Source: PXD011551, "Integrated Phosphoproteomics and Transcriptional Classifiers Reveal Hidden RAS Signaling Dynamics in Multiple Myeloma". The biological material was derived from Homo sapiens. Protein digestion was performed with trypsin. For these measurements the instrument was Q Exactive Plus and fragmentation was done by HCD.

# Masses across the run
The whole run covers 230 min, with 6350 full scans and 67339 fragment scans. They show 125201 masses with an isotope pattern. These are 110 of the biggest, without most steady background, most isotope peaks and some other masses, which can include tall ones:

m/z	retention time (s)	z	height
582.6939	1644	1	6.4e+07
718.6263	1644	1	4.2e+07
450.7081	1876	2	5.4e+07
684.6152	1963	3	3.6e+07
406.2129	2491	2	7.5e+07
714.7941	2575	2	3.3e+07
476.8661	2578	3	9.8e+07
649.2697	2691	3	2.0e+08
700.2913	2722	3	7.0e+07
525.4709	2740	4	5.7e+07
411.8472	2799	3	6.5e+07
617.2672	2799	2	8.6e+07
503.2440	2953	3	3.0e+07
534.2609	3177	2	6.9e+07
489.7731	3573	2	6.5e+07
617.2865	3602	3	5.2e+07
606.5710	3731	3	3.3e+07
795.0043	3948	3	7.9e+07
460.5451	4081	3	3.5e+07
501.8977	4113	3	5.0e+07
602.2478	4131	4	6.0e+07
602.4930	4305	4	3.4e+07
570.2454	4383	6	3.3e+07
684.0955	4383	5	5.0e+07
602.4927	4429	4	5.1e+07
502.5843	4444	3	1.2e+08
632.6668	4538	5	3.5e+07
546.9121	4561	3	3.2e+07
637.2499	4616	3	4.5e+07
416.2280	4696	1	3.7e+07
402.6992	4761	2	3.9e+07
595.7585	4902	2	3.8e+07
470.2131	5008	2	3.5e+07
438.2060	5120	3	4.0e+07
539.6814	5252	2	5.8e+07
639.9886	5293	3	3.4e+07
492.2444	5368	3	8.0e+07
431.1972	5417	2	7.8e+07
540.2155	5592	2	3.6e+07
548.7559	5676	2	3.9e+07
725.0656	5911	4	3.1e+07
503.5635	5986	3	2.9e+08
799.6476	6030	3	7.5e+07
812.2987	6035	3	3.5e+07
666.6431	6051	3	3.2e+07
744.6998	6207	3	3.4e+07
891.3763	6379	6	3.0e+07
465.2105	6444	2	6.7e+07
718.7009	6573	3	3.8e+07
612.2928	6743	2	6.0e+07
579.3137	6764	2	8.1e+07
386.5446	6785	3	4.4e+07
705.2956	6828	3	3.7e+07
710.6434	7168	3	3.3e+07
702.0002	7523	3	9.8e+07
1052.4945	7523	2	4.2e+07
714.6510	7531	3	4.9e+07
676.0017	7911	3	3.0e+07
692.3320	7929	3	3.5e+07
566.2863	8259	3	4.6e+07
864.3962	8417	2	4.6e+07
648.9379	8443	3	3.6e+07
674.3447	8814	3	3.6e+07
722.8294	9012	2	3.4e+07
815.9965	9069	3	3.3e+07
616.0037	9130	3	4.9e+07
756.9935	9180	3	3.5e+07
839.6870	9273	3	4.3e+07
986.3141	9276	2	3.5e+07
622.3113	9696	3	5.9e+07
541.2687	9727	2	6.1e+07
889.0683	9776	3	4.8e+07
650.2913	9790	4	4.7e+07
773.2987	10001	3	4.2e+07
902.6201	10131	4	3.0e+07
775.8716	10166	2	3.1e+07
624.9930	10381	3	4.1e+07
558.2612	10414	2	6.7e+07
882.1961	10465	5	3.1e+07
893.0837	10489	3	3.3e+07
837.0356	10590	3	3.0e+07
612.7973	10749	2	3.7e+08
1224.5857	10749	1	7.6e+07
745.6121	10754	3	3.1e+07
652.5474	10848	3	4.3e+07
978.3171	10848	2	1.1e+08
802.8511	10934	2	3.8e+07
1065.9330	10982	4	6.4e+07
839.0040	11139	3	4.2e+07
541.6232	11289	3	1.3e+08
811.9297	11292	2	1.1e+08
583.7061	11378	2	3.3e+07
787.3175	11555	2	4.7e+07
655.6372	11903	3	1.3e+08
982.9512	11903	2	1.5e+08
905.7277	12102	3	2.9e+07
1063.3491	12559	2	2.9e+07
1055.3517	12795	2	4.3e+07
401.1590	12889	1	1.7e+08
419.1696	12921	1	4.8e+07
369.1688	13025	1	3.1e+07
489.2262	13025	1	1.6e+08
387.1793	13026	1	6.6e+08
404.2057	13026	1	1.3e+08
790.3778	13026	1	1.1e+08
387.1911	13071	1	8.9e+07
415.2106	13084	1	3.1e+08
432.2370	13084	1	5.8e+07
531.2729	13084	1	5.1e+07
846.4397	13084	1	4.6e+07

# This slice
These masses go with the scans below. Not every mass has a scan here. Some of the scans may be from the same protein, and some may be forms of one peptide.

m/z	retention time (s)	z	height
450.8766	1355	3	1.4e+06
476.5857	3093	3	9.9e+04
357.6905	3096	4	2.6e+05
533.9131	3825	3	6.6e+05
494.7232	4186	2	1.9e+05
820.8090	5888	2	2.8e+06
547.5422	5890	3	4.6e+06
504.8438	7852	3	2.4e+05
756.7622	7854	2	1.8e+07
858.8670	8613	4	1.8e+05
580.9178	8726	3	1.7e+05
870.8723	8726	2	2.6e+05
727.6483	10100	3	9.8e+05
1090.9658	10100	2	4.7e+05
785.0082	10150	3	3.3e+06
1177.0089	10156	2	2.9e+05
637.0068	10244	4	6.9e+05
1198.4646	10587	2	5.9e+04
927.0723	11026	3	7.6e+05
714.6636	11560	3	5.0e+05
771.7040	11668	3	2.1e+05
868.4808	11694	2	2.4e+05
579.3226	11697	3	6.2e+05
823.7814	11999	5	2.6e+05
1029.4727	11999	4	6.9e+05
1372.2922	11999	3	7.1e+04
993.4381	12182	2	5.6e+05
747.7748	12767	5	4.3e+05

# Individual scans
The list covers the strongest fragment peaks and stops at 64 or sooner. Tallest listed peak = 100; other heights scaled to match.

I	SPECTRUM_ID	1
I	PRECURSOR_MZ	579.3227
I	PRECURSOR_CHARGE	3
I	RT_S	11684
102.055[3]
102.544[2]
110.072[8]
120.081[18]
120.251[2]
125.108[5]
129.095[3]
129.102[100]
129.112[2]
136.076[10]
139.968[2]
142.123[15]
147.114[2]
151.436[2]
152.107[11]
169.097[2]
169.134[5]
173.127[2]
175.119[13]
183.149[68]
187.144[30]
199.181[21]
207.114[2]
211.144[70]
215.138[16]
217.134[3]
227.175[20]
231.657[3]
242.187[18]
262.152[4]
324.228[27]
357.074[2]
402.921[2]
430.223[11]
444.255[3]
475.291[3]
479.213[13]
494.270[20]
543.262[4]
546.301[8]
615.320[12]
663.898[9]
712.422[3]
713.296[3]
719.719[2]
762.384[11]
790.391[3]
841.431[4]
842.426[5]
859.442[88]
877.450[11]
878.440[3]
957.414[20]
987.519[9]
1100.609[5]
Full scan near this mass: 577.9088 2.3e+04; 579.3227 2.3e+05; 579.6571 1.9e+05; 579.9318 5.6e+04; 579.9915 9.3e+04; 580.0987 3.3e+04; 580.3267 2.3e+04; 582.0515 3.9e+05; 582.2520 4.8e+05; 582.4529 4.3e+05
Identified fragments:
  175.12 y1 +R
  262.15 y2 +S
  713.30 y6
  957.41 y8 +PF
  479.21 y8++
  543.26 y9++ +K
  215.14 b2 +LT
  444.26 y4-H3PO4
  615.32 y6-H3PO4
  762.38 y7-H3PO4
  859.44 y8-H3PO4
  430.22 y8-H3PO4++
  494.27 y9-H3PO4++
  1100.61 y10-H3PO4
  663.90 y12-H3PO4++
  712.42 y13-H3PO4++
  187.14 a2
  324.23 int. PLI
  120.08 F immonium
  129.11 R immonium
Leading candidate: LTPLILKPFGNS[Phospho]ISR
Chance of being right: 0.95
Not ruled out: none in contention
From: Delta(14)-sterol reductase LBR (LBR, Q14739)

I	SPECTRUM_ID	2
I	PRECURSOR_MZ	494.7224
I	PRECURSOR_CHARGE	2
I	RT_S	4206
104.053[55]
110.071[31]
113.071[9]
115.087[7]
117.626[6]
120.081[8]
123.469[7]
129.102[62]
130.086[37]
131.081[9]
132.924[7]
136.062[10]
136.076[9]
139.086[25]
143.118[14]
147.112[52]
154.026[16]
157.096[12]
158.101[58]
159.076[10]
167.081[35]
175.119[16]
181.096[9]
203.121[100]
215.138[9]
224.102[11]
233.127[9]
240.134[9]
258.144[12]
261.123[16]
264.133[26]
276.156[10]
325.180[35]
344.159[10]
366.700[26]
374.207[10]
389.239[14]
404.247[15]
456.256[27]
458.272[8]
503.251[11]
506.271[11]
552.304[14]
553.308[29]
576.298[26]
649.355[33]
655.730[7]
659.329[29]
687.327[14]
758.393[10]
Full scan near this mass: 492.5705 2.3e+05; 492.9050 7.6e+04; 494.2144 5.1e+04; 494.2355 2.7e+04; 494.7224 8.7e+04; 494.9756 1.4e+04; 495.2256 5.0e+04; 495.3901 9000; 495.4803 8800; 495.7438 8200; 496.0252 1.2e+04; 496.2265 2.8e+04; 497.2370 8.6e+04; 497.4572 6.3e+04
Identified fragments:
  147.11 y1 +K
  276.16 y2 +E
  389.24 y3 +I
  552.30 y4 +Y
  649.36 y5 +P
  325.18 y5++
  159.08 b2 +AS
  129.10 y1-H2O
  130.09 y1-NH3
  258.14 y2-H2O
  366.70 y6-H3PO4++
  131.08 a2
  374.21 int. PYI
  503.25 int. PYIE
  136.08 Y immonium
Leading candidate: AST[Phospho]PYIEK
Chance of being right: 0.98
Not ruled out: none in contention
From: FAST kinase domain-containing protein 4 (TBRG4, Q969Z0)

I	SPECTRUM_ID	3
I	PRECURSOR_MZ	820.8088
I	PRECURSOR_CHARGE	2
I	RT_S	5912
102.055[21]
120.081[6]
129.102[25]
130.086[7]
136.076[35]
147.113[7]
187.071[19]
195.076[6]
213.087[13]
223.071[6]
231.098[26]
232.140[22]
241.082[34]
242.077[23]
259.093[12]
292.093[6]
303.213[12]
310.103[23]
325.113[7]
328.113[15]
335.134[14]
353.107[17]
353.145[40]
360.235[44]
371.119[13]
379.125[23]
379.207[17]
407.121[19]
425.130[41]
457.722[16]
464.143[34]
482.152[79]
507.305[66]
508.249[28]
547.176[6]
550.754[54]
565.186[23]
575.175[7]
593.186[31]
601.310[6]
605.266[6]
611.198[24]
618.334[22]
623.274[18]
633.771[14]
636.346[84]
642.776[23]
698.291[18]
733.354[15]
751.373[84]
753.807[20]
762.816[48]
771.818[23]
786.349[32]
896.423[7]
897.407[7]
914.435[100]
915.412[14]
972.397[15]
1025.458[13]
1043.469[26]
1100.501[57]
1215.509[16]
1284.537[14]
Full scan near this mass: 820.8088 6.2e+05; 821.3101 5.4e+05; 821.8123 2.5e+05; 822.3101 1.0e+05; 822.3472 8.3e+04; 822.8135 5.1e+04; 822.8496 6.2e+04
Identified fragments:
  147.11 y1 +K
  303.21 y2 +R
  360.24 y3 +G
  507.31 y4 +F
  636.35 y5 +E
  751.37 y6 +D
  914.44 y7 +Y
  457.72 y7++
  1100.50 y9 +GE
  550.75 y9++
  259.09 b2 +EE
  129.10 y1-H2O
  130.09 y1-NH3
  618.33 y5-H2O
  896.42 y7-H2O
  897.41 y7-NH3
  642.78 y11-H3PO4++
  241.08 b2-H2O
  328.11 b3-H3PO4
  102.06 a1
  231.10 a2
  771.82 precursor-H3PO4++
  187.07 int. GE
  120.08 F immonium
  136.08 Y immonium
Leading candidate: EES[Phospho]DGEYDEFGRK
Chance of being right: 0.99
Not ruled out: none in contention
From: Zinc finger Ran-binding domain-containing protein 2 (ZRANB2, O95218)

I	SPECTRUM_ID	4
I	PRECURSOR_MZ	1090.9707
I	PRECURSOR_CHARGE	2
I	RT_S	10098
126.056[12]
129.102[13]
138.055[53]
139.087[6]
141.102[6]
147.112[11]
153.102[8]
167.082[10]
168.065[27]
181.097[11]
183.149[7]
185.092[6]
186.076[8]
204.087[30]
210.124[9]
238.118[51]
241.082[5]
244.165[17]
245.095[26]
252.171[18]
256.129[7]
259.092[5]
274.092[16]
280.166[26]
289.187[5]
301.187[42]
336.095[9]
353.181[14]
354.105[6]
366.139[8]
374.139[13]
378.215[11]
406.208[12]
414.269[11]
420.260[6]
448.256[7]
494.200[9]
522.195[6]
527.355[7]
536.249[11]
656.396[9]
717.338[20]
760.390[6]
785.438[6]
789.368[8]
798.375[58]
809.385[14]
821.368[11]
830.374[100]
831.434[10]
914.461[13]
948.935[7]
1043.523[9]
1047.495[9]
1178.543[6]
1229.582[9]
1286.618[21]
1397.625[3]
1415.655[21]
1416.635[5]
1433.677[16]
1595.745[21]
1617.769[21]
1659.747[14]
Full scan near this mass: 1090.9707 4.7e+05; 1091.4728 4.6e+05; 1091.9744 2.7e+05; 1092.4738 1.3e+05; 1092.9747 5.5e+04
Identified fragments:
  147.11 y1 +K
  244.17 y2 +P
  301.19 y3 +G
  414.27 y4 +L
  527.36 y5 +L
  656.40 y6 +E
  785.44 y7 +E
  1043.52 y9 +EE
  1229.58 y11 +GE
  1286.62 y12 +G
  1415.66 y13 +E
  1659.75 y15 +PM[Oxidation]
  830.37 y15++
  354.11 b3 +VSS[Phospho]
  522.20 b5 +PA
  129.10 y1-H2O
  1595.75 y15-CH4SO
  798.38 y15-CH4SO++
  821.37 y15-H2O++
  948.94 y18-H3PO4++
  256.13 b3-H3PO4
  336.10 b3-H2O
  353.18 b4-H3PO4
  494.20 a5
  374.14 int. PM[Oxidation]E
Leading candidate: VSS[Phospho]PAPM[Oxidation]EGGEEEEELLGPK
Chance of being right: 0.95
Not ruled out: none in contention
From: AT-rich interactive domain-containing protein 1A (ARID1A, O14497)

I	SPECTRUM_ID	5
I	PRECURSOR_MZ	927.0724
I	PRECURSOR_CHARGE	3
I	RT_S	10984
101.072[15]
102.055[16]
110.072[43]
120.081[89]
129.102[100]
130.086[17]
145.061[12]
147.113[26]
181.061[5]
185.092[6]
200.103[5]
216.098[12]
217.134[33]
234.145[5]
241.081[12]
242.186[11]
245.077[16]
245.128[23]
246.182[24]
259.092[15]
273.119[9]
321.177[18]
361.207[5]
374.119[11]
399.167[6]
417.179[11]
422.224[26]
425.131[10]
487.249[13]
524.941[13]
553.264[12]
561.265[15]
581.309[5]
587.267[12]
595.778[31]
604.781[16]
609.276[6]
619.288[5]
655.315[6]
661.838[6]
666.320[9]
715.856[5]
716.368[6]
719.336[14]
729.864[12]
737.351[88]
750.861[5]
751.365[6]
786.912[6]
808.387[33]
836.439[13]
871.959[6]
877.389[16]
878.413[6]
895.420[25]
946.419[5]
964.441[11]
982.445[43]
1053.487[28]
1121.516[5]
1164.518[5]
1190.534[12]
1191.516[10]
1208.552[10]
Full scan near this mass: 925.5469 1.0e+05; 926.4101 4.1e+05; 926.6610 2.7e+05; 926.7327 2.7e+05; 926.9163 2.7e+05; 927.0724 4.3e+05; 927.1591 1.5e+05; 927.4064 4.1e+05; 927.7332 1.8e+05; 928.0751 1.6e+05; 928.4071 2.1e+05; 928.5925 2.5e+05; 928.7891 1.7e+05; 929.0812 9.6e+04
Identified fragments:
  147.11 y1 +K
  234.15 y2 +S
  321.18 y3 +S
  422.22 y4 +T
  553.26 y5 +M
  737.35 y7 +PS
  808.39 y8 +A
  895.42 y9 +S
  982.45 y10 +S
  1053.49 y11 +A
  245.13 b2 +FP
  129.10 y1-H2O
  130.09 y1-NH3
  719.34 y7-H2O
  964.44 y10-H2O
  1164.52 y12-NH3
  1208.55 b11-H3PO4
  217.13 a2
  145.06 int. GS
  185.09 int. PS
  200.10 int. QA
  216.10 int. SQ
  273.12 int. GSQ
  417.18 int. PSMT
  101.07 Q immonium
  102.06 E immonium
  120.08 F immonium
Leading candidate: FPPPQELS[Phospho]QDSFGSQASSAPSMTSSK selected as M+1
Chance of being right: 0.85
Not ruled out: FPPPQELSQDS[Phospho]FGSQASSAPSMTSSK selected as M+1, 0.10
Too few site-determining ions to place the modification firmly.
From: AT-rich interactive domain-containing protein 1A (ARID1A, O14497)

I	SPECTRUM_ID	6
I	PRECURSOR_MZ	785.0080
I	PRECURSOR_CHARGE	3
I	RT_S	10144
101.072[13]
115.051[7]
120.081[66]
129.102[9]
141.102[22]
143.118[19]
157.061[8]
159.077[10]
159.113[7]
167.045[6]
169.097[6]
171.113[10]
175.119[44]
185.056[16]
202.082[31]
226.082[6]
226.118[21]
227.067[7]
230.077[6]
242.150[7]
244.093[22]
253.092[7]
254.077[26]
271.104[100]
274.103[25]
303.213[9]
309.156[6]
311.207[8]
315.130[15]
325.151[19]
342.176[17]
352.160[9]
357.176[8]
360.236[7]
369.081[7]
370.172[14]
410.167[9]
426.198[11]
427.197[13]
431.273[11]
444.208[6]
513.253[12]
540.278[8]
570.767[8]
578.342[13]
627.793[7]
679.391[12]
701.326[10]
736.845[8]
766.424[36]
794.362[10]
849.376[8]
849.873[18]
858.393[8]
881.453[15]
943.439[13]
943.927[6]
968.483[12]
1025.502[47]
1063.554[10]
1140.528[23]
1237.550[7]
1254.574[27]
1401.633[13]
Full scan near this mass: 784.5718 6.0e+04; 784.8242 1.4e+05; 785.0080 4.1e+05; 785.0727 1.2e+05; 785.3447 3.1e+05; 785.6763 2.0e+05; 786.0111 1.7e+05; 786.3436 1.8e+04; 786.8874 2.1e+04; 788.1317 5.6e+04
Identified fragments:
  175.12 y1 +R
  303.21 y2 +K
  431.27 y3 +Q
  578.34 y4 +F
  679.39 y5 +T
  766.42 y6 +S
  881.45 y7 +D
  968.48 y8 +S
  1025.50 y9 +G
  513.25 y9++
  1140.53 y10 +D
  570.77 y10++
  1254.57 y11 +N
  627.79 y11++
  1401.63 y12 +F
  701.33 y12++
  736.85 y13++ +A
  794.36 y14++ +D
  858.39 y15++ +Q
  943.44 y17++ +GI
  202.08 b2 +SN
  369.08 b3 +S[Phospho]
  1237.55 y11-NH3
  849.38 y15-H2O++
  849.87 y15-NH3++
  185.06 b2-NH3
  271.10 b3-H3PO4
  370.17 b4-H3PO4
  427.20 b5-H3PO4
  540.28 b6-H3PO4
  143.12 int. GI-CO
  171.11 int. GI
  230.08 int. ND
  242.15 int. IQ
  244.09 int. QD
  315.13 int. QDA
  357.18 int. IQD
  101.07 Q immonium
  120.08 F immonium
Leading candidate: SNS[Phospho]VGIQDAFNDGSDSTFQKR
Chance of being right: 0.99
Not ruled out: none in contention
From: AT-rich interactive domain-containing protein 1A (ARID1A, O14497)

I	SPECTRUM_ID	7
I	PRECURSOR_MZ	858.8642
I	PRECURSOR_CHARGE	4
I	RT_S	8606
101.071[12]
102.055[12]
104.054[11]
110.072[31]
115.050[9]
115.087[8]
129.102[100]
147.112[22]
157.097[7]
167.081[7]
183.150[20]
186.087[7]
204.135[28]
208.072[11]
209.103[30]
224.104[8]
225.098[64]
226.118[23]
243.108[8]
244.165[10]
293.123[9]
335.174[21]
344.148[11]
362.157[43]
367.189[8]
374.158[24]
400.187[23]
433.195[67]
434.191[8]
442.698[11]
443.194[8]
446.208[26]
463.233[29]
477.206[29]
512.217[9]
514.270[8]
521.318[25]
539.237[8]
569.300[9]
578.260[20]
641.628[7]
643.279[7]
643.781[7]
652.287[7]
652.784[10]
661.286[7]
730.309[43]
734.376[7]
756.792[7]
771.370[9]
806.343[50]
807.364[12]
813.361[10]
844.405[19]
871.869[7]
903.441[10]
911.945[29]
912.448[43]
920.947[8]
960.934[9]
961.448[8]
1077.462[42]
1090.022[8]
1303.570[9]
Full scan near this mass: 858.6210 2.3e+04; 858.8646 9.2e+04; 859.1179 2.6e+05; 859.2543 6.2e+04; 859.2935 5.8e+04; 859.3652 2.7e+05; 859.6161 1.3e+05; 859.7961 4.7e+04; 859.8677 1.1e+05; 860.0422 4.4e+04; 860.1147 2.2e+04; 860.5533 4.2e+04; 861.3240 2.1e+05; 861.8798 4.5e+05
Identified fragments:
  147.11 y1 +K
  204.14 y2 +G
  335.17 y3 +M
  463.23 y4 +Q
  578.26 y5 +D
  806.34 y7 +PM
  1077.46 y10 +PSS
  539.24 y10++
  960.93 y17++
  225.10 b2 +SH
  362.16 b3 +H
  433.20 b4 +A
  661.29 b6 +PM
  756.79 b16++
  129.10 y1-H2O
  446.21 y4-NH3
  771.37 y14-H3PO4++
  911.95 y17-H3PO4++
  1090.02 y22-H3PO4++
  344.15 b3-H2O
  643.28 b6-H2O
  730.31 b7-H3PO4
  442.70 b9-H3PO4++
  115.05 int. GG
  186.09 int. GQ
  209.10 int. HA
  226.12 int. QP
  243.11 int. GGQ
  101.07 Q immonium
  104.05 M immonium
  110.07 H immonium
  912.45 y17-H3PO4++ isotope
Leading candidate: SHHAPMS[Phospho]PGSSGGGGQPLART[Phospho]PQPSSPMDQMGK
Chance of being right: 0.85
Not ruled out: SHHAPMSPGSS[Phospho]GGGGQPLART[Phospho]PQPSSPMDQMGK, 0.05
Too few site-determining ions to place the modification firmly.
From: AT-rich interactive domain-containing protein 1A (ARID1A, O14497)

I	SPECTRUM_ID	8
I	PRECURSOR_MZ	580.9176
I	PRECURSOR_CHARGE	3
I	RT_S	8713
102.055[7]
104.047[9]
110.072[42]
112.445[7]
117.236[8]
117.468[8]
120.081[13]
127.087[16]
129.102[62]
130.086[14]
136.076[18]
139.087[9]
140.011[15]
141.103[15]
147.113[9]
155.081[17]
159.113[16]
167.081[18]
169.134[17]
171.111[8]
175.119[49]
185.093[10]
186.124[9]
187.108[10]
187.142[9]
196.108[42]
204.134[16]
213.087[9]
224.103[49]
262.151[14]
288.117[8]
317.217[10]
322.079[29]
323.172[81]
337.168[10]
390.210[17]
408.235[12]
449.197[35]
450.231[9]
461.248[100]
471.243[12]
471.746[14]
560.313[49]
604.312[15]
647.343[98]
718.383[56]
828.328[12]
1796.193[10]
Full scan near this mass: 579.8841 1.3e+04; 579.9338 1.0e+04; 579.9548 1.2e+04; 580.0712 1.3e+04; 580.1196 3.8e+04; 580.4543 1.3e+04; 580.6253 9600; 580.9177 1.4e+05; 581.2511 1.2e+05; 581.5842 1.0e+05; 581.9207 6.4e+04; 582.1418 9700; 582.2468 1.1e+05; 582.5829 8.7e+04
Identified fragments:
  175.12 y1 +R
  262.15 y2 +S
  390.21 y3 +Q
  461.25 y4 +A
  560.31 y5 +V
  647.34 y6 +S
  718.38 y7 +A
  155.08 b2 +GP
  322.08 b3 +S[Phospho]
  471.24 y10-H3PO4++
  224.10 b3-H3PO4
  604.31 b7-H3PO4
  828.33 b9-H3PO4
  127.09 a2
  159.11 int. SV-CO
  167.08 int. PS-H2O
  171.11 int. VA
  185.09 int. PS
  187.11 int. SV
  471.75 y10-H3PO4++ isotope
Leading candidate: GPS[Phospho]PSPVGS[Phospho]PASVAQSR
Chance of being right: 0.95
Not ruled out: none in contention
From: AT-rich interactive domain-containing protein 1A (ARID1A, O14497)

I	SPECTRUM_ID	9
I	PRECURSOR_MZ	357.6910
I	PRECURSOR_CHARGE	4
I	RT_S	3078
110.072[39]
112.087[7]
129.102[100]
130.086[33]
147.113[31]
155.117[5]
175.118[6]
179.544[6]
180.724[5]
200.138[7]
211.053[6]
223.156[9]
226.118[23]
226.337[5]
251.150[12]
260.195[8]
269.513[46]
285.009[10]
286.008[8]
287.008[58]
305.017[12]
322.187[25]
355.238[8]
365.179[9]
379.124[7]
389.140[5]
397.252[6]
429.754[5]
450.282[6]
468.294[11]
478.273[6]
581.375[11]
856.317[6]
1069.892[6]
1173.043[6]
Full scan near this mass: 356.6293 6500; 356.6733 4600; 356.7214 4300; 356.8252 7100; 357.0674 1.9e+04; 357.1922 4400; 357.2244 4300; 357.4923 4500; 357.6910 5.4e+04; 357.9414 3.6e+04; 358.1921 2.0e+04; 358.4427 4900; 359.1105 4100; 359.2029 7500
Identified fragments:
  147.11 y1 +K
  260.20 y2 +L
  397.25 y3 +H
  468.29 y4 +A
  581.38 y5 +L
  355.24 y6++ +K
  269.51 y7+++ +P
  129.10 y1-H2O
  130.09 y1-NH3
  450.28 y4-H2O
  226.12 b2-NH3
  322.19 b3-H2O
  223.16 int. HL-CO
  251.15 int. HL
  110.07 H immonium
Leading candidate: KNPS[Phospho]DPKLAHLK
Chance of being right: 0.99
Not ruled out: none in contention
From: Delta(14)-sterol reductase LBR (LBR, Q14739)

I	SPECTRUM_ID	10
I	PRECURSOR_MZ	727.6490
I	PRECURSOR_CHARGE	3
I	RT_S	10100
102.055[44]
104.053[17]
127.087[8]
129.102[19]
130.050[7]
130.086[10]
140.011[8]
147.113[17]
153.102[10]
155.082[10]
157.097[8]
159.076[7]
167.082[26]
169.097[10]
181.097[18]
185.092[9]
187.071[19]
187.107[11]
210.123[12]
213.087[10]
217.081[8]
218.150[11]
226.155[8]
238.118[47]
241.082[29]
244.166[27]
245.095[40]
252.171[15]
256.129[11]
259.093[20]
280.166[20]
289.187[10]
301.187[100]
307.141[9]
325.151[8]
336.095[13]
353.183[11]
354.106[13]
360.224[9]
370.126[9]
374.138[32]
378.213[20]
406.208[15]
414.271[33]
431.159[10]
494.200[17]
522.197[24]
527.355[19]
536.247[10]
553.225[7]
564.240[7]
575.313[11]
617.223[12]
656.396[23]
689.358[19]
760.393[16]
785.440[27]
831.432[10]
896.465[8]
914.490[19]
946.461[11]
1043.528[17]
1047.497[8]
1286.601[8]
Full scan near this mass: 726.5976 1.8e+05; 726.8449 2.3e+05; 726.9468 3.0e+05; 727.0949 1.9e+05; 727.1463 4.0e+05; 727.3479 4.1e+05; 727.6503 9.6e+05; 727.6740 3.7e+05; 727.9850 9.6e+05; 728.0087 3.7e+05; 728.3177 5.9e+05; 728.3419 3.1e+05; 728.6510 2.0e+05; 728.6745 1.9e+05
Same neutral mass as scan 4, at another charge and at about the same time. Shared peaks include that scan's y2, y3, y4, y5, y6, y7, y9 and y12.
Identified fragments:
  147.11 y1 +K
  244.17 y2 +P
  301.19 y3 +G
  414.27 y4 +L
  527.36 y5 +L
  656.40 y6 +E
  785.44 y7 +E
  914.49 y8 +E
  1043.53 y9 +E
  1286.60 y12 +GGE
  187.11 b2 +VS
  354.11 b3 +S[Phospho]
  522.20 b5 +PA
  129.10 y1-H2O
  130.09 y1-NH3
  226.16 y2-H2O
  896.47 y8-H2O
  169.10 b2-H2O
  256.13 b3-H3PO4
  336.10 b3-H2O
  353.18 b4-H3PO4
  494.20 a5
  374.14 int. PM[Oxidation]E
  431.16 int. PM[Oxidation]EG
  617.22 int. PM[Oxidation]EGGE
  102.06 E immonium
  104.05 M immonium
Leading candidate: VSS[Phospho]PAPM[Oxidation]EGGEEEEELLGPK
Chance of being right: 0.95
Not ruled out: none in contention
From: AT-rich interactive domain-containing protein 1A (ARID1A, O14497)

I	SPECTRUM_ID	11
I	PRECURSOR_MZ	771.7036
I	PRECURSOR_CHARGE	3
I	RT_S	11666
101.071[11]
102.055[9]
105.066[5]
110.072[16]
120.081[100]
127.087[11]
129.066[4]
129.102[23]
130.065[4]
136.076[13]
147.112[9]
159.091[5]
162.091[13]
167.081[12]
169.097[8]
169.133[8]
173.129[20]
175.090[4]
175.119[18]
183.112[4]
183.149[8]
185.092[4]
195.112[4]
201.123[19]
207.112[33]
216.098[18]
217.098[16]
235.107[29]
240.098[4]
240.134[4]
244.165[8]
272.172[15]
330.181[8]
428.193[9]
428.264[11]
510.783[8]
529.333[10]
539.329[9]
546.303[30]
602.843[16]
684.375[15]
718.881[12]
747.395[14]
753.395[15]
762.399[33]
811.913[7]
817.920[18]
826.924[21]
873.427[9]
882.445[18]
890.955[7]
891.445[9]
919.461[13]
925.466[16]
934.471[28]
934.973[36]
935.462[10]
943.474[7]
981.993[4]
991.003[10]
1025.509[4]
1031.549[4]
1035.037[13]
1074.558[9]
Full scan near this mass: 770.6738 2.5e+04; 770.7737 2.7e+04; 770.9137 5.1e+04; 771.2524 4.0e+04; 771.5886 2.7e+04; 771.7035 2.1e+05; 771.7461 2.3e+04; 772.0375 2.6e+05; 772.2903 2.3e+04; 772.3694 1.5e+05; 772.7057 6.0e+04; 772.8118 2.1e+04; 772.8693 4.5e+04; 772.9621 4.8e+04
Identified fragments:
  175.12 y1 +R
  272.17 y2 +P
  510.78 y8++
  546.30 y9++ +A
  602.84 y10++ +I
  684.38 y11++ +Y
  235.11 b2 +FS
  718.88 y12-H3PO4++
  762.40 y13-H3PO4++
  826.92 y14-H3PO4++
  890.96 y15-H3PO4++
  934.47 y16-H3PO4++
  991.00 y17-H3PO4++
  217.10 b2-H2O
  330.18 b3-H2O
  207.11 a2
  173.13 int. SL-CO
  183.11 int. SL-H2O
  201.12 int. SL
  216.10 int. SQ
  101.07 Q immonium
  102.06 E immonium
  120.08 F immonium
  136.08 Y immonium
  934.97 y16-H3PO4++ isotope
Leading candidate: FSLSQESS[Phospho]YIATQYSLRPR
Chance of being right: 0.85
Not ruled out: FSLSQES[Phospho]SYIATQYSLRPR, 0.10
Too few site-determining ions to place the modification firmly.
From: Delta(14)-sterol reductase LBR (LBR, Q14739)

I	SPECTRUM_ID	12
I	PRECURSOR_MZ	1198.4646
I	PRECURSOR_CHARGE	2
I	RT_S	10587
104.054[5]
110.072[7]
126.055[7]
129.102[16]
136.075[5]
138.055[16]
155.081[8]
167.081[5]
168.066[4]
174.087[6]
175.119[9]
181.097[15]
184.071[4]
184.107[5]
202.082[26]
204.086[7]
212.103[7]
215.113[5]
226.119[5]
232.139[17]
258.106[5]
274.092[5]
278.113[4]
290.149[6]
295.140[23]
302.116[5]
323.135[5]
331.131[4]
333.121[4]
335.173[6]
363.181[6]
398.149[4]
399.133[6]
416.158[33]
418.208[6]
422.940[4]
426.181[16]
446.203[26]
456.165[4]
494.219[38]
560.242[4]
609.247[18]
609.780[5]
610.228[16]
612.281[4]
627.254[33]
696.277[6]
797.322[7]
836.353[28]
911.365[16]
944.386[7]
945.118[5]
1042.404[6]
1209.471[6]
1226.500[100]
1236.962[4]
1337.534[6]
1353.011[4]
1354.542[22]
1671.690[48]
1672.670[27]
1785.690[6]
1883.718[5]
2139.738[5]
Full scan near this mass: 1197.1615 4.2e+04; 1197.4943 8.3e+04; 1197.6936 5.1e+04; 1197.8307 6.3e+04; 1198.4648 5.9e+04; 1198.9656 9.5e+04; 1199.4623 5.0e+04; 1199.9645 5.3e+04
Identified fragments:
  175.12 y1 +R
  232.14 y2 +G
  363.18 y3 +M
  494.22 y4 +M
  609.25 y5 +D
  696.28 y6 +S
  797.32 y7 +T
  911.37 y8 +N
  1042.40 y9 +M
  1226.50 y11 +PS
  1354.54 y12 +Q
  1671.69 y15 +PGY
  836.35 y15++
  202.08 b2 +NS
  333.12 b3 +M
  215.11 y2-NH3
  1209.47 y11-NH3
  1337.53 y12-NH3
  184.07 b2-H2O
  416.16 b4-H3PO4
  627.25 b6-H3PO4
  944.39 b9-H3PO4
  174.09 a2
  155.08 int. PG
  184.11 int. PN-CO
  212.10 int. PN
  226.12 int. QP
  446.20 int. PGYQ
  104.05 M immonium
  136.08 Y immonium
Leading candidate: NSMT[Phospho]PNPGYQPSMNTSDMMGR
Chance of being right: 0.99
Not ruled out: none in contention
From: AT-rich interactive domain-containing protein 1A (ARID1A, O14497)

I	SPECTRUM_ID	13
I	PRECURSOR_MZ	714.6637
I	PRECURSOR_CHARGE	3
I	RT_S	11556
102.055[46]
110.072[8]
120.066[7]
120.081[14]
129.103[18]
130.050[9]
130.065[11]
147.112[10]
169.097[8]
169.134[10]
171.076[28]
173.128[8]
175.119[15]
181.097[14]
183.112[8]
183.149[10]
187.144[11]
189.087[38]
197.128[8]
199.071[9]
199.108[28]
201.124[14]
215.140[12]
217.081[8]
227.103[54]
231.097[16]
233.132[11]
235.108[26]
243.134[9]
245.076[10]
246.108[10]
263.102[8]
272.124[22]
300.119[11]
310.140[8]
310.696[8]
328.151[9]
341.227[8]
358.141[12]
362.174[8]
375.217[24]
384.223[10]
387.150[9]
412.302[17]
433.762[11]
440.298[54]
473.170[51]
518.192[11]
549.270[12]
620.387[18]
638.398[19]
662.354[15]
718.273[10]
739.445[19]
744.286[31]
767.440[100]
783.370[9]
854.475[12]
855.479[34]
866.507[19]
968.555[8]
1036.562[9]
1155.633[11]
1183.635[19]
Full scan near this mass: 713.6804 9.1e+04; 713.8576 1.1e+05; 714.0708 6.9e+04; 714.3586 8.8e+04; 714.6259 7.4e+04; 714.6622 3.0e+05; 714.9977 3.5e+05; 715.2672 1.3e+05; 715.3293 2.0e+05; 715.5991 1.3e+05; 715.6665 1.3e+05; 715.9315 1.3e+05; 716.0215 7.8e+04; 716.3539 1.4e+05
Identified fragments:
  120.07 y1 +T
  341.23 b3 +RLA
  440.30 b4 +V
  638.40 b6 +PT
  767.44 b7 +E
  384.22 b7++
  866.51 b8 +V
  433.76 b8++
  1183.64 b11 +STE
  102.06 y1-H2O
  189.09 y2-H3PO4
  620.39 b6-H2O
  310.70 b6-H2O++
  375.22 b7-H2O++
  1036.56 b10-H2O
  412.30 a4
  739.45 a7
  1155.63 a11
  310.14 int. PTE-H2O
  328.15 int. PTE
  358.14 int. PEM
  473.17 int. PEMD
Leading candidate: RLAVPTEVSTEVPEMDTS[Phospho]T
Chance of being right: 0.40
Not ruled out: RLAVPTEVSTEVPEMDTST[Phospho], 0.40; RLAVPTEVSTEVPEMDT[Phospho]ST, 0.10
Too few site-determining ions to place the modification firmly.
From: Zinc finger protein 593 (ZNF593, O00488)

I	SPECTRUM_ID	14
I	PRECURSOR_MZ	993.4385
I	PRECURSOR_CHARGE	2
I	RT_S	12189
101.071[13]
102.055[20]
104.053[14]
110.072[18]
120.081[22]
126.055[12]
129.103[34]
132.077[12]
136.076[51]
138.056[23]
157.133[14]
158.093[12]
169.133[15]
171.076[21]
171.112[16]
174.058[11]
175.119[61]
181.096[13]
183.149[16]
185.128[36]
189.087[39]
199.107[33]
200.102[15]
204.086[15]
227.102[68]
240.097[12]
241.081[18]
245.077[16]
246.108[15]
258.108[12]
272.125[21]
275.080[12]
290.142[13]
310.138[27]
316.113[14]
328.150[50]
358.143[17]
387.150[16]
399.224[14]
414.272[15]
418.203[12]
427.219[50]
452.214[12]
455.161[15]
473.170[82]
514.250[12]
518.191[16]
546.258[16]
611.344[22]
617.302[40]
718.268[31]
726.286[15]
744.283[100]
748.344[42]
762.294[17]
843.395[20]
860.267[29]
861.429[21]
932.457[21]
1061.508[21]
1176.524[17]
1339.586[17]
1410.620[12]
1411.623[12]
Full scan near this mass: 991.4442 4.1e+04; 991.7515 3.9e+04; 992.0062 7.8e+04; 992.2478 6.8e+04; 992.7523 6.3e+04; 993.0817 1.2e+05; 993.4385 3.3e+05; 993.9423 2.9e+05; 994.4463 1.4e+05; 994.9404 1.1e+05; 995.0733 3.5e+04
Identified fragments:
  860.27 y7
  185.13 b2 +LA
  611.34 b6
  102.06 y1-H3PO4
  189.09 y2-H3PO4
  762.29 y7-H3PO4
  157.13 a2
  104.05 M immonium
Leading candidate: LAVPTEVSTEVPEMDTST[Phospho]
Chance of being right: 0.75
Not ruled out: LAVPTEVSTEVPEMDTS[Phospho]T, 0.10; something unlisted, 0.15
Too few site-determining ions to place the modification firmly.
From: Zinc finger protein 593 (ZNF593, O00488)

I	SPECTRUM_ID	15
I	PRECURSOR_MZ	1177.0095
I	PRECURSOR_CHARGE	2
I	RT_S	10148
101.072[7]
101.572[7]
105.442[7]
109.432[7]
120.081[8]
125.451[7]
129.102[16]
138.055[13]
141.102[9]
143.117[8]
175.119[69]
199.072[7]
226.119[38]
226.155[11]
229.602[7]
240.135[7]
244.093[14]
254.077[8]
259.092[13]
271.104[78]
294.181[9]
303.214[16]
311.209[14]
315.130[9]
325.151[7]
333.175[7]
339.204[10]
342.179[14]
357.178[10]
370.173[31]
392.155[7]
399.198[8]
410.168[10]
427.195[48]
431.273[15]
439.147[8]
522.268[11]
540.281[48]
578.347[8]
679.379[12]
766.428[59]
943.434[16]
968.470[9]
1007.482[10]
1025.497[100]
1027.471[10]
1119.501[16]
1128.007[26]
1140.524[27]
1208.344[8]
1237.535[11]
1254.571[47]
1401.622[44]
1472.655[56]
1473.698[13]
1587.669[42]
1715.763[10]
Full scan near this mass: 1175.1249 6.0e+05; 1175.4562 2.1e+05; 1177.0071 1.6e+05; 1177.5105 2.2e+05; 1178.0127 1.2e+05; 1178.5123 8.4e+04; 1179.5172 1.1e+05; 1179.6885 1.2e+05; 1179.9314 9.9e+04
Same neutral mass as scan 6, in a different charge state and at about the same time. Shared peaks include that scan's y5, y6, y8, y9, y10, y11, y12 and y17++.
Identified fragments:
  175.12 y1 +R
  303.21 y2 +K
  431.27 y3 +Q
  578.35 y4 +F
  679.38 y5 +T
  766.43 y6 +S
  968.47 y8 +SD
  1025.50 y9 +G
  1140.52 y10 +D
  1254.57 y11 +N
  1401.62 y12 +F
  1472.66 y13 +A
  1715.76 y15 +QD
  943.43 y17++ +GI
  1007.48 y9-H2O
  1237.54 y11-NH3
  1027.47 y19-H3PO4++
  271.10 b3-H3PO4
  370.17 b4-H3PO4
  427.20 b5-H3PO4
  540.28 b6-H3PO4
  1128.01 precursor-H3PO4++
  244.09 int. QD
  315.13 int. QDA
  357.18 int. IQD
  101.07 Q immonium
  120.08 F immonium
Leading candidate: SNS[Phospho]VGIQDAFNDGSDSTFQKR
Chance of being right: 0.80
Not ruled out: S[Phospho]NSVGIQDAFNDGSDSTFQKR, 0.15
Too few site-determining ions to place the modification firmly.
From: AT-rich interactive domain-containing protein 1A (ARID1A, O14497)

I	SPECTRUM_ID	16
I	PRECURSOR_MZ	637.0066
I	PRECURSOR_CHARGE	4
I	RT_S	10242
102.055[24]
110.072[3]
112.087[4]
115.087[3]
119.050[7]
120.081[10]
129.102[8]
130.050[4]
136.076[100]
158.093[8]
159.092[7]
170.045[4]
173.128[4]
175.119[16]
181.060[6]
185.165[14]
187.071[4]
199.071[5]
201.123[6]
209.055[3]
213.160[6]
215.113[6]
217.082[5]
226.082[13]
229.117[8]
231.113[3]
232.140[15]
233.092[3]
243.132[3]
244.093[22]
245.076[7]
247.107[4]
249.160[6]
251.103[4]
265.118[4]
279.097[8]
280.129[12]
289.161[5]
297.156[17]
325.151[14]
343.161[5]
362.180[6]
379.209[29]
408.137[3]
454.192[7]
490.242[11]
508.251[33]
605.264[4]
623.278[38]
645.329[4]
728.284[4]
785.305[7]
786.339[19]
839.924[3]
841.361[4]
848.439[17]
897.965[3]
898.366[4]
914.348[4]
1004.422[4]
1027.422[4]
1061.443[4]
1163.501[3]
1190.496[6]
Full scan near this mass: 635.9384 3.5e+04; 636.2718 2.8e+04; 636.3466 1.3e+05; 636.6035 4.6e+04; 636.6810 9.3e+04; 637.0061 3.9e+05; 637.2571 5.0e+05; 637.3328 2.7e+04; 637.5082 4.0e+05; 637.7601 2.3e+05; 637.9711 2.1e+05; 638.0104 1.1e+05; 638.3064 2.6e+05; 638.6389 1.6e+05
Identified fragments:
  175.12 y1 +R
  232.14 y2 +G
  379.21 y3 +F
  508.25 y4 +E
  623.28 y5 +D
  786.34 y6 +Y
  244.09 b2 +EN
  343.16 b3 +V
  158.09 y1-NH3
  215.11 y2-NH3
  362.18 y3-NH3
  490.24 y4-H2O
  605.26 y5-H2O
  898.37 y7-NH3
  226.08 b2-H2O
  325.15 b3-H2O
  454.19 b4-H2O
  102.06 a1
  187.07 int. GE
  201.12 int. VE-CO
  217.08 int. DE-CO
  229.12 int. VE
  243.13 int. IE
  245.08 int. DE
  251.10 int. YD-CO
  279.10 int. YD
  408.14 int. EYD
  112.09 R-NH3 immonium
  120.08 F immonium
  136.08 Y immonium
Leading candidate: ENVEYIEREES[Phospho]DGEYDEFGR
Chance of being right: 0.80
Not ruled out: ENVEY[Phospho]IEREESDGEYDEFGR, 0.05
Too few site-determining ions to place the modification firmly.
From: Zinc finger Ran-binding domain-containing protein 2 (ZRANB2, O95218)

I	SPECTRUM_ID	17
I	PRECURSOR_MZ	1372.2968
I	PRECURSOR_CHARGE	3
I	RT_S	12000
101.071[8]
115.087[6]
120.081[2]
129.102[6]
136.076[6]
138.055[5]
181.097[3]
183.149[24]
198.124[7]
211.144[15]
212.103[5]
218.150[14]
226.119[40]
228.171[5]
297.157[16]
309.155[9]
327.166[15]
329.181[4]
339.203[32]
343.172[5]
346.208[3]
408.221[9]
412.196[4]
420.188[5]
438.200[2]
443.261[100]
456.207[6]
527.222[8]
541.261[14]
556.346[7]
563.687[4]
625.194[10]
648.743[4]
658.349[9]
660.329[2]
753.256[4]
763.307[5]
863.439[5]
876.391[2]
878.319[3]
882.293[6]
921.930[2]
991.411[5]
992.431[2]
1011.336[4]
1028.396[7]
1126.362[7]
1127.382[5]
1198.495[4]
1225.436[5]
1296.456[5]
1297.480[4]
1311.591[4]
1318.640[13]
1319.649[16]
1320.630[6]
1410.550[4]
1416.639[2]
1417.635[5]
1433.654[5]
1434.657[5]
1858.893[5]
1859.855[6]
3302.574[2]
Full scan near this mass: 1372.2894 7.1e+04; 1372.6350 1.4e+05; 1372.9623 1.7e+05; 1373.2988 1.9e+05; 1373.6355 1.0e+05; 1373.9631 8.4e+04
Identified fragments:
  218.15 y2 +AK
  346.21 y3 +Q
  443.26 y4 +P
  556.35 y5 +I
  863.44 y7 +C[Carbamidomethyl]F
  1318.64 y11
  1433.65 y12 +D
  1858.89 y16
  343.17 b3 +ARD
  625.19 b5 +S[Phospho]D
  753.26 b7 +GA
  882.29 b8 +E
  1011.34 b9 +E
  1126.36 b10 +D
  563.69 b10++
  1225.44 b11 +V
  1296.46 b12 +A
  648.74 b12++
  129.10 y1-H2O
  329.18 y3-NH3
  1416.64 y12-NH3
  412.20 b4-H3PO4
  527.22 b5-H3PO4
  1028.40 b10-H3PO4
  1198.50 b12-H3PO4
  1311.59 b13-H3PO4
  183.15 int. PI-CO
  198.12 int. QP-CO
  211.14 int. PI
  226.12 int. QP
  297.16 int. PQA
  309.16 int. PQT-H2O
  327.17 int. PQT
  339.20 int. PIQ
  456.21 int. PTQE
  541.26 int. PQTVD
  763.31 int. PTQEC[Carbamidomethyl]F
  101.07 Q immonium
  120.08 F immonium
  136.08 Y immonium
  1319.65 y11 isotope
  1434.66 y12 isotope
Leading candidate: ARDS[Phospho]DGAEEDVALTSYGTPIQPQTVDPTQEC[Carbamidomethyl]FIPQAK
Chance of being right: 0.99
Not ruled out: none in contention
From: G-protein coupled receptor family C group 5 member D (GPRC5D, Q9NZD1)

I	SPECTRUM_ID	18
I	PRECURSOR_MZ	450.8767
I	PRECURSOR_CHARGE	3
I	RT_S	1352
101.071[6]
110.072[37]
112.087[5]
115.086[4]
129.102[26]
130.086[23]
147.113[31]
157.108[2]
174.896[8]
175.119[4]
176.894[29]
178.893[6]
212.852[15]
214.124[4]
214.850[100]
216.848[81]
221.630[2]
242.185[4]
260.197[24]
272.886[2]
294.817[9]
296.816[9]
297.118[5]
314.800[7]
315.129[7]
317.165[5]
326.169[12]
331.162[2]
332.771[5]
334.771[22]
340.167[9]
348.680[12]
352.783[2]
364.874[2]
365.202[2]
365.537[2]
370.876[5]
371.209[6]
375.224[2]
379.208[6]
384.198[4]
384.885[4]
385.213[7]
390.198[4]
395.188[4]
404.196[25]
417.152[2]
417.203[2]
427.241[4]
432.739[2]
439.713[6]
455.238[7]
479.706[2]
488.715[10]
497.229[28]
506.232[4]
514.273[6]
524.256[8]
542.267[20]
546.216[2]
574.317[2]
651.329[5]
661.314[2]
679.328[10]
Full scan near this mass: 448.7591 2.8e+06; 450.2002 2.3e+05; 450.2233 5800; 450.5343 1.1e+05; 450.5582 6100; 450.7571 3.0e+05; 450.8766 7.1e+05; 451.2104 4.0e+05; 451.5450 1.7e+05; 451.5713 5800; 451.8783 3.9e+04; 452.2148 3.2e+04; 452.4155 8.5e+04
Identified fragments:
  147.11 y1 +K
  260.20 y2 +I
  375.22 y3 +D
  574.32 y5 +QA
  546.22 b10++
  129.10 y1-H2O
  130.09 y1-NH3
  242.19 y2-H2O
  384.20 b4-H3PO4
  455.24 b5-H3PO4
  542.27 b6-H3PO4
  679.33 b7-H3PO4
  340.17 b7-H3PO4++
  404.20 b8-H3PO4++
  439.71 b9-H3PO4++
  497.23 b10-H3PO4++
  315.13 int. QAD
  101.07 Q immonium
  110.07 H immonium
  112.09 R-NH3 immonium
Leading candidate: RSAS[Phospho]ASHQADIK
Chance of being right: 0.40
Not ruled out: RS[Phospho]ASASHQADIK, 0.35; RSASAS[Phospho]HQADIK, 0.25
Too few site-determining ions to place the modification firmly.
From: Delta(14)-sterol reductase LBR (LBR, Q14739)

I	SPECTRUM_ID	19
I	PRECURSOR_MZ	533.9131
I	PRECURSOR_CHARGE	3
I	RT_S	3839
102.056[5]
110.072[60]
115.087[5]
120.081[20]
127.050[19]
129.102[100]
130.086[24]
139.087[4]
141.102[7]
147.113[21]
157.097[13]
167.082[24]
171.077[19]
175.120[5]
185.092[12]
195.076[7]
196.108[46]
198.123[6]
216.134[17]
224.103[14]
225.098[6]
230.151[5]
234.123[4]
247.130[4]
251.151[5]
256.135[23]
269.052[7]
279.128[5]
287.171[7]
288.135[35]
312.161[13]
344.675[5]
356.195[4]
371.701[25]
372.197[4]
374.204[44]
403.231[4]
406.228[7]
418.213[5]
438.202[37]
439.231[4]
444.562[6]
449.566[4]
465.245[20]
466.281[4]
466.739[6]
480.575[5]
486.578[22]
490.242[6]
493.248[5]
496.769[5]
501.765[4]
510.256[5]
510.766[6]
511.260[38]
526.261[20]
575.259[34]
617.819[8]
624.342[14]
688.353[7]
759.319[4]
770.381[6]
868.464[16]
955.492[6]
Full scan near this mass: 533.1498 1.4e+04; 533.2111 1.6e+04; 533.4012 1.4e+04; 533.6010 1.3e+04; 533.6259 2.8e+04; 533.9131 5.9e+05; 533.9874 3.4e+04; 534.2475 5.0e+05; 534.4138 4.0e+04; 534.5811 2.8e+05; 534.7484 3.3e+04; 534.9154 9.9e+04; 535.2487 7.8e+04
Identified fragments:
  147.11 y1 +K
  438.20 y4 +SGM[Oxidation]
  575.26 y5 +H
  288.14 y5++
  688.35 y6 +L
  344.68 y6++
  418.21 y7++ +F
  466.74 y8++ +P
  510.26 y9++ +S
  617.82 y11++ +SK
  444.56 y12+++ +P
  269.05 b2 +TS[Phospho]
  129.10 y1-H2O
  130.09 y1-NH3
  230.15 y2-CH4SO
  287.17 y3-CH4SO
  374.20 y4-CH4SO
  511.26 y5-CH4SO
  256.14 y5-CH4SO++
  279.13 y5-H2O++
  171.08 b2-H3PO4
  110.07 H immonium
  120.08 F immonium
Leading candidate: TS[Phospho]PSKSPFLHSGM[Oxidation]K
Chance of being right: 0.90
Not ruled out: T[Phospho]SPSKSPFLHSGM[Oxidation]K, 0.05
Too few site-determining ions to place the modification firmly.
From: AT-rich interactive domain-containing protein 1A (ARID1A, O14497)

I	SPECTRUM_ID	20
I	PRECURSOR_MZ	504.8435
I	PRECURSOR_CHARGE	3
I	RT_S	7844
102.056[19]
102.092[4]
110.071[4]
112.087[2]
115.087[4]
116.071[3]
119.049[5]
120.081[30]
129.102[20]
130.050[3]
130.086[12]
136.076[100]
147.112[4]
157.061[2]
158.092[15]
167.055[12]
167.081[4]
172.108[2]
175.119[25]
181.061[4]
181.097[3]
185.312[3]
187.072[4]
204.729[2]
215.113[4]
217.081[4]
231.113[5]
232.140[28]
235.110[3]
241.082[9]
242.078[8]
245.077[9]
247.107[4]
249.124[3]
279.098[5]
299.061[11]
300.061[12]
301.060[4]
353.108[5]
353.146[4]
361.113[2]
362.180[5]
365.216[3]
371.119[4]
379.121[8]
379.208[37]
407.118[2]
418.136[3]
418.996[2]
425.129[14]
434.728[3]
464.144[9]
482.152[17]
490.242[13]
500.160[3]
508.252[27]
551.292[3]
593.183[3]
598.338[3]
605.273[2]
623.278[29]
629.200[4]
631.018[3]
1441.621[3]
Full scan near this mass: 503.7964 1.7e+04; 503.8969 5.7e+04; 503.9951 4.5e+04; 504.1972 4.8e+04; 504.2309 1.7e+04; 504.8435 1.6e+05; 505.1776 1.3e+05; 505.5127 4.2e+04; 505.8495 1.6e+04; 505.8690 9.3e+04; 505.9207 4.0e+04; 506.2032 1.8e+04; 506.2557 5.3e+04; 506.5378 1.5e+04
Relative to scan 3, this peptide measures about 128.09 Da lighter. Shifted by that mass: that scan's y2 to 175.12 (y1 here), y3 to 232.14 (y2 here), y4 to 379.21 (y3 here), y5 to 508.25 (y4 here), y6 to 623.28 (y5 here).
Identified fragments:
  175.12 y1 +R
  232.14 y2 +G
  379.21 y3 +F
  508.25 y4 +E
  623.28 y5 +D
  158.09 y1-NH3
  215.11 y2-NH3
  362.18 y3-NH3
  490.24 y4-H2O
  605.27 y5-H2O
  241.08 b2-H2O
  500.16 b5-H3PO4
  629.20 b6-H3PO4
  102.06 a1
  187.07 int. GE
  217.08 int. DE-CO
  245.08 int. DE
  279.10 int. YD
  112.09 R-NH3 immonium
  120.08 F immonium
  136.08 Y immonium
Leading candidate: EES[Phospho]DGEYDEFGR
Chance of being right: 0.90
Not ruled out: EESDGEY[Phospho]DEFGR, 0.05
Too few site-determining ions to place the modification firmly.
From: Zinc finger Ran-binding domain-containing protein 2 (ZRANB2, O95218)

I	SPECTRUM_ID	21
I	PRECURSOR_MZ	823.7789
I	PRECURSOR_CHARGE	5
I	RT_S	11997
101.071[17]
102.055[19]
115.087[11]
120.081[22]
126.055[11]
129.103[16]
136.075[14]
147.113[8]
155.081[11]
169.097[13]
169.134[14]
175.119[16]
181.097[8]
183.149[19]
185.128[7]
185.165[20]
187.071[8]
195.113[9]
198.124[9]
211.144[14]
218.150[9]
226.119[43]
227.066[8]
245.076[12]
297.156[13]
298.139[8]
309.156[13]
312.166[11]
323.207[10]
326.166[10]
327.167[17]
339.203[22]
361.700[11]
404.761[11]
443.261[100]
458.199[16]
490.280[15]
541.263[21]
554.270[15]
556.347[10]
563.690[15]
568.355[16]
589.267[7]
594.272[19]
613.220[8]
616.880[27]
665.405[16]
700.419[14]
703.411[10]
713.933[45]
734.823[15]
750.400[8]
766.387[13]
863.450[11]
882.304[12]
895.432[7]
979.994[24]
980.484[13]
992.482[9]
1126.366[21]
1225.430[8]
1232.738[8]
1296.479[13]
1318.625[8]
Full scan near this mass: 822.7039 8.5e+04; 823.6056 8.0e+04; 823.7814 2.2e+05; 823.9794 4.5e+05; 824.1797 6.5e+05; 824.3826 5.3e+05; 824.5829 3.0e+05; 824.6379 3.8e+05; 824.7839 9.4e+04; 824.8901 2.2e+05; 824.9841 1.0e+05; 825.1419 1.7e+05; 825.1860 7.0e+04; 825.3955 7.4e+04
The same neutral mass as scan 17, at another charge and at about the same time. Recurring here: that scan's b10++, b11, b12, y2, y4, y5, y7 and y11.
Identified fragments:
  147.11 y1 +K
  218.15 y2 +A
  443.26 y4 +PQ
  556.35 y5 +I
  703.41 y6 +F
  863.45 y7 +C[Carbamidomethyl]
  992.48 y8 +E
  1318.63 y11 +PTQ
  882.30 b8
  1126.37 b10 +ED
  563.69 b10++
  1225.43 b11 +V
  613.22 b11++
  1296.48 b12 +A
  129.10 y1-H2O
  297.16 int. PQA
  309.16 int. PQT-H2O
  327.17 int. PQT
  339.20 int. PIQ
  541.26 int. PQTVD
  101.07 Q immonium
  102.06 E immonium
  120.08 F immonium
  136.08 Y immonium
Leading candidate: ARDS[Phospho]DGAEEDVALTSYGTPIQPQTVDPTQEC[Carbamidomethyl]FIPQAK
Chance of being right: 0.90
Not ruled out: none in contention
From: G-protein coupled receptor family C group 5 member D (GPRC5D, Q9NZD1)

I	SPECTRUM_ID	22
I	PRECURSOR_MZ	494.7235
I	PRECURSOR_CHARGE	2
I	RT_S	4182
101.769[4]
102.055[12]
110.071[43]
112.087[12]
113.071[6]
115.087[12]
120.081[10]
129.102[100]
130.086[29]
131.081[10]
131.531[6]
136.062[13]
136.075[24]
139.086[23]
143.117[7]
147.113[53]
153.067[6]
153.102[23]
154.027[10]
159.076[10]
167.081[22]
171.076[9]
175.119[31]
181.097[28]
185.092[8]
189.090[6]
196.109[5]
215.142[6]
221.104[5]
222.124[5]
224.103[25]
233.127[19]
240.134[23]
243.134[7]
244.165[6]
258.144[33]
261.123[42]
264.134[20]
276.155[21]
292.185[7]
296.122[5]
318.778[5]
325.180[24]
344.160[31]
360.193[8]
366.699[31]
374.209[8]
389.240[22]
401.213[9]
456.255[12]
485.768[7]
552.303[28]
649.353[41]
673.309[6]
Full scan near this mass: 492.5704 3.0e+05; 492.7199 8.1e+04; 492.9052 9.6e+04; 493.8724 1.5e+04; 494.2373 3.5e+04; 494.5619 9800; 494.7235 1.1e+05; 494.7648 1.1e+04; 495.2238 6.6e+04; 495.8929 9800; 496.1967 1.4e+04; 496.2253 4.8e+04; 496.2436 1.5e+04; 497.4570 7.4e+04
Same precursor as scan 2 and at about the same time. The peaks in common include that scan's b2, y1, y2, y3, y4, y5 and y5++.
Identified fragments:
  147.11 y1 +K
  276.16 y2 +E
  389.24 y3 +I
  552.30 y4 +Y
  649.35 y5 +P
  325.18 y5++
  159.08 b2 +AS
  129.10 y1-H2O
  130.09 y1-NH3
  258.14 y2-H2O
  366.70 y6-H3PO4++
  131.08 a2
  374.21 int. PYI
  102.06 E immonium
  136.08 Y immonium
Leading candidate: AST[Phospho]PYIEK
Chance of being right: 0.95
Not ruled out: none in contention
From: FAST kinase domain-containing protein 4 (TBRG4, Q969Z0)

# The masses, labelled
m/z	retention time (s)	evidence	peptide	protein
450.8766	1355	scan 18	RSAS[Phospho]ASHQADIK (site uncertain)	LBR
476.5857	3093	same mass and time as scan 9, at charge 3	KNPS[Phospho]DPKLAHLK	LBR
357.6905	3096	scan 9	KNPS[Phospho]DPKLAHLK	LBR
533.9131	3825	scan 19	TS[Phospho]PSKSPFLHSGM[Oxidation]K (site uncertain)	ARID1A
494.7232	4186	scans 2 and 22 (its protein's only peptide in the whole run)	AST[Phospho]PYIEK	TBRG4 (rests on one peptide)
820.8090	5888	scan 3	EES[Phospho]DGEYDEFGRK	ZRANB2
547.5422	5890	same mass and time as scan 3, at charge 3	EES[Phospho]DGEYDEFGRK	ZRANB2
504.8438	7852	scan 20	EES[Phospho]DGEYDEFGR (site uncertain)	ZRANB2
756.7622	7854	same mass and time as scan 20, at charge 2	EES[Phospho]DGEYDEFGR (site uncertain)	ZRANB2
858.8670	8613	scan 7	SHHAPMS[Phospho]PGSSGGGGQPLART[Phospho]PQPSSPMDQMGK (site uncertain)	ARID1A
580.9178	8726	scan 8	GPS[Phospho]PSPVGS[Phospho]PASVAQSR	ARID1A
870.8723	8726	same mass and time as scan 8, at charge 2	GPS[Phospho]PSPVGS[Phospho]PASVAQSR	ARID1A
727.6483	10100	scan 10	VSS[Phospho]PAPM[Oxidation]EGGEEEEELLGPK	ARID1A
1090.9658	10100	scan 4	VSS[Phospho]PAPM[Oxidation]EGGEEEEELLGPK	ARID1A
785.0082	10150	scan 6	SNS[Phospho]VGIQDAFNDGSDSTFQKR	ARID1A
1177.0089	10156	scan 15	SNS[Phospho]VGIQDAFNDGSDSTFQKR (site uncertain)	ARID1A
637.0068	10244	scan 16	ENVEYIEREES[Phospho]DGEYDEFGR (site uncertain)	ZRANB2
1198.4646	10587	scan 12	NSMT[Phospho]PNPGYQPSMNTSDMMGR	ARID1A
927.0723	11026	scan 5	FPPPQELS[Phospho]QDSFGSQASSAPSMTSSK selected as M+1 (site uncertain)	ARID1A
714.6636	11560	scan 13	RLAVPTEVSTEVPEMDTS[Phospho]T (site uncertain)	ZNF593
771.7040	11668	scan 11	FSLSQESS[Phospho]YIATQYSLRPR (site uncertain)	LBR
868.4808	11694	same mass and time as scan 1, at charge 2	LTPLILKPFGNS[Phospho]ISR	LBR
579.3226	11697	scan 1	LTPLILKPFGNS[Phospho]ISR	LBR
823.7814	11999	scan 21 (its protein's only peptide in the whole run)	ARDS[Phospho]DGAEEDVALTSYGTPIQPQTVDPTQEC[Carbamidomethyl]FIPQAK	GPRC5D (rests on one peptide)
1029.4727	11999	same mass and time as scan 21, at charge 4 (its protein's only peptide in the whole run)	ARDS[Phospho]DGAEEDVALTSYGTPIQPQTVDPTQEC[Carbamidomethyl]FIPQAK	GPRC5D (rests on one peptide)
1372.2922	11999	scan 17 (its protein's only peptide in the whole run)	ARDS[Phospho]DGAEEDVALTSYGTPIQPQTVDPTQEC[Carbamidomethyl]FIPQAK	GPRC5D (rests on one peptide)
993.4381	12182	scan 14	LAVPTEVSTEVPEMDTST[Phospho] (site uncertain)	ZNF593
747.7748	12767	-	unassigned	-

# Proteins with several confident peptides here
- Scans 1, 9, 11 and 18: 4 peptides of Delta(14)-sterol reductase LBR (LBR, Q14739). These scans cover residues 96-107, 117-131, 153-171 and 513-524 of its 615 residues.
- Scans 3, 16 and 20: 3 peptides of Zinc finger Ran-binding domain-containing protein 2 (ZRANB2, O95218). These scans cover residues 110-130 of its 330 residues.
- Scans 4, 5, 6, 7, 8, 10, 12, 15 and 19: 7 peptides of AT-rich interactive domain-containing protein 1A (ARID1A, O14497). These scans cover residues 357-389, 597-622, 694-710, 1182-1223, 1599-1612 and 1753-1772 of its 2285 residues.
- Scans 13 and 14: 2 peptides of Zinc finger protein 593 (ZNF593, O00488). These scans cover residues 116-134 of its 134 residues.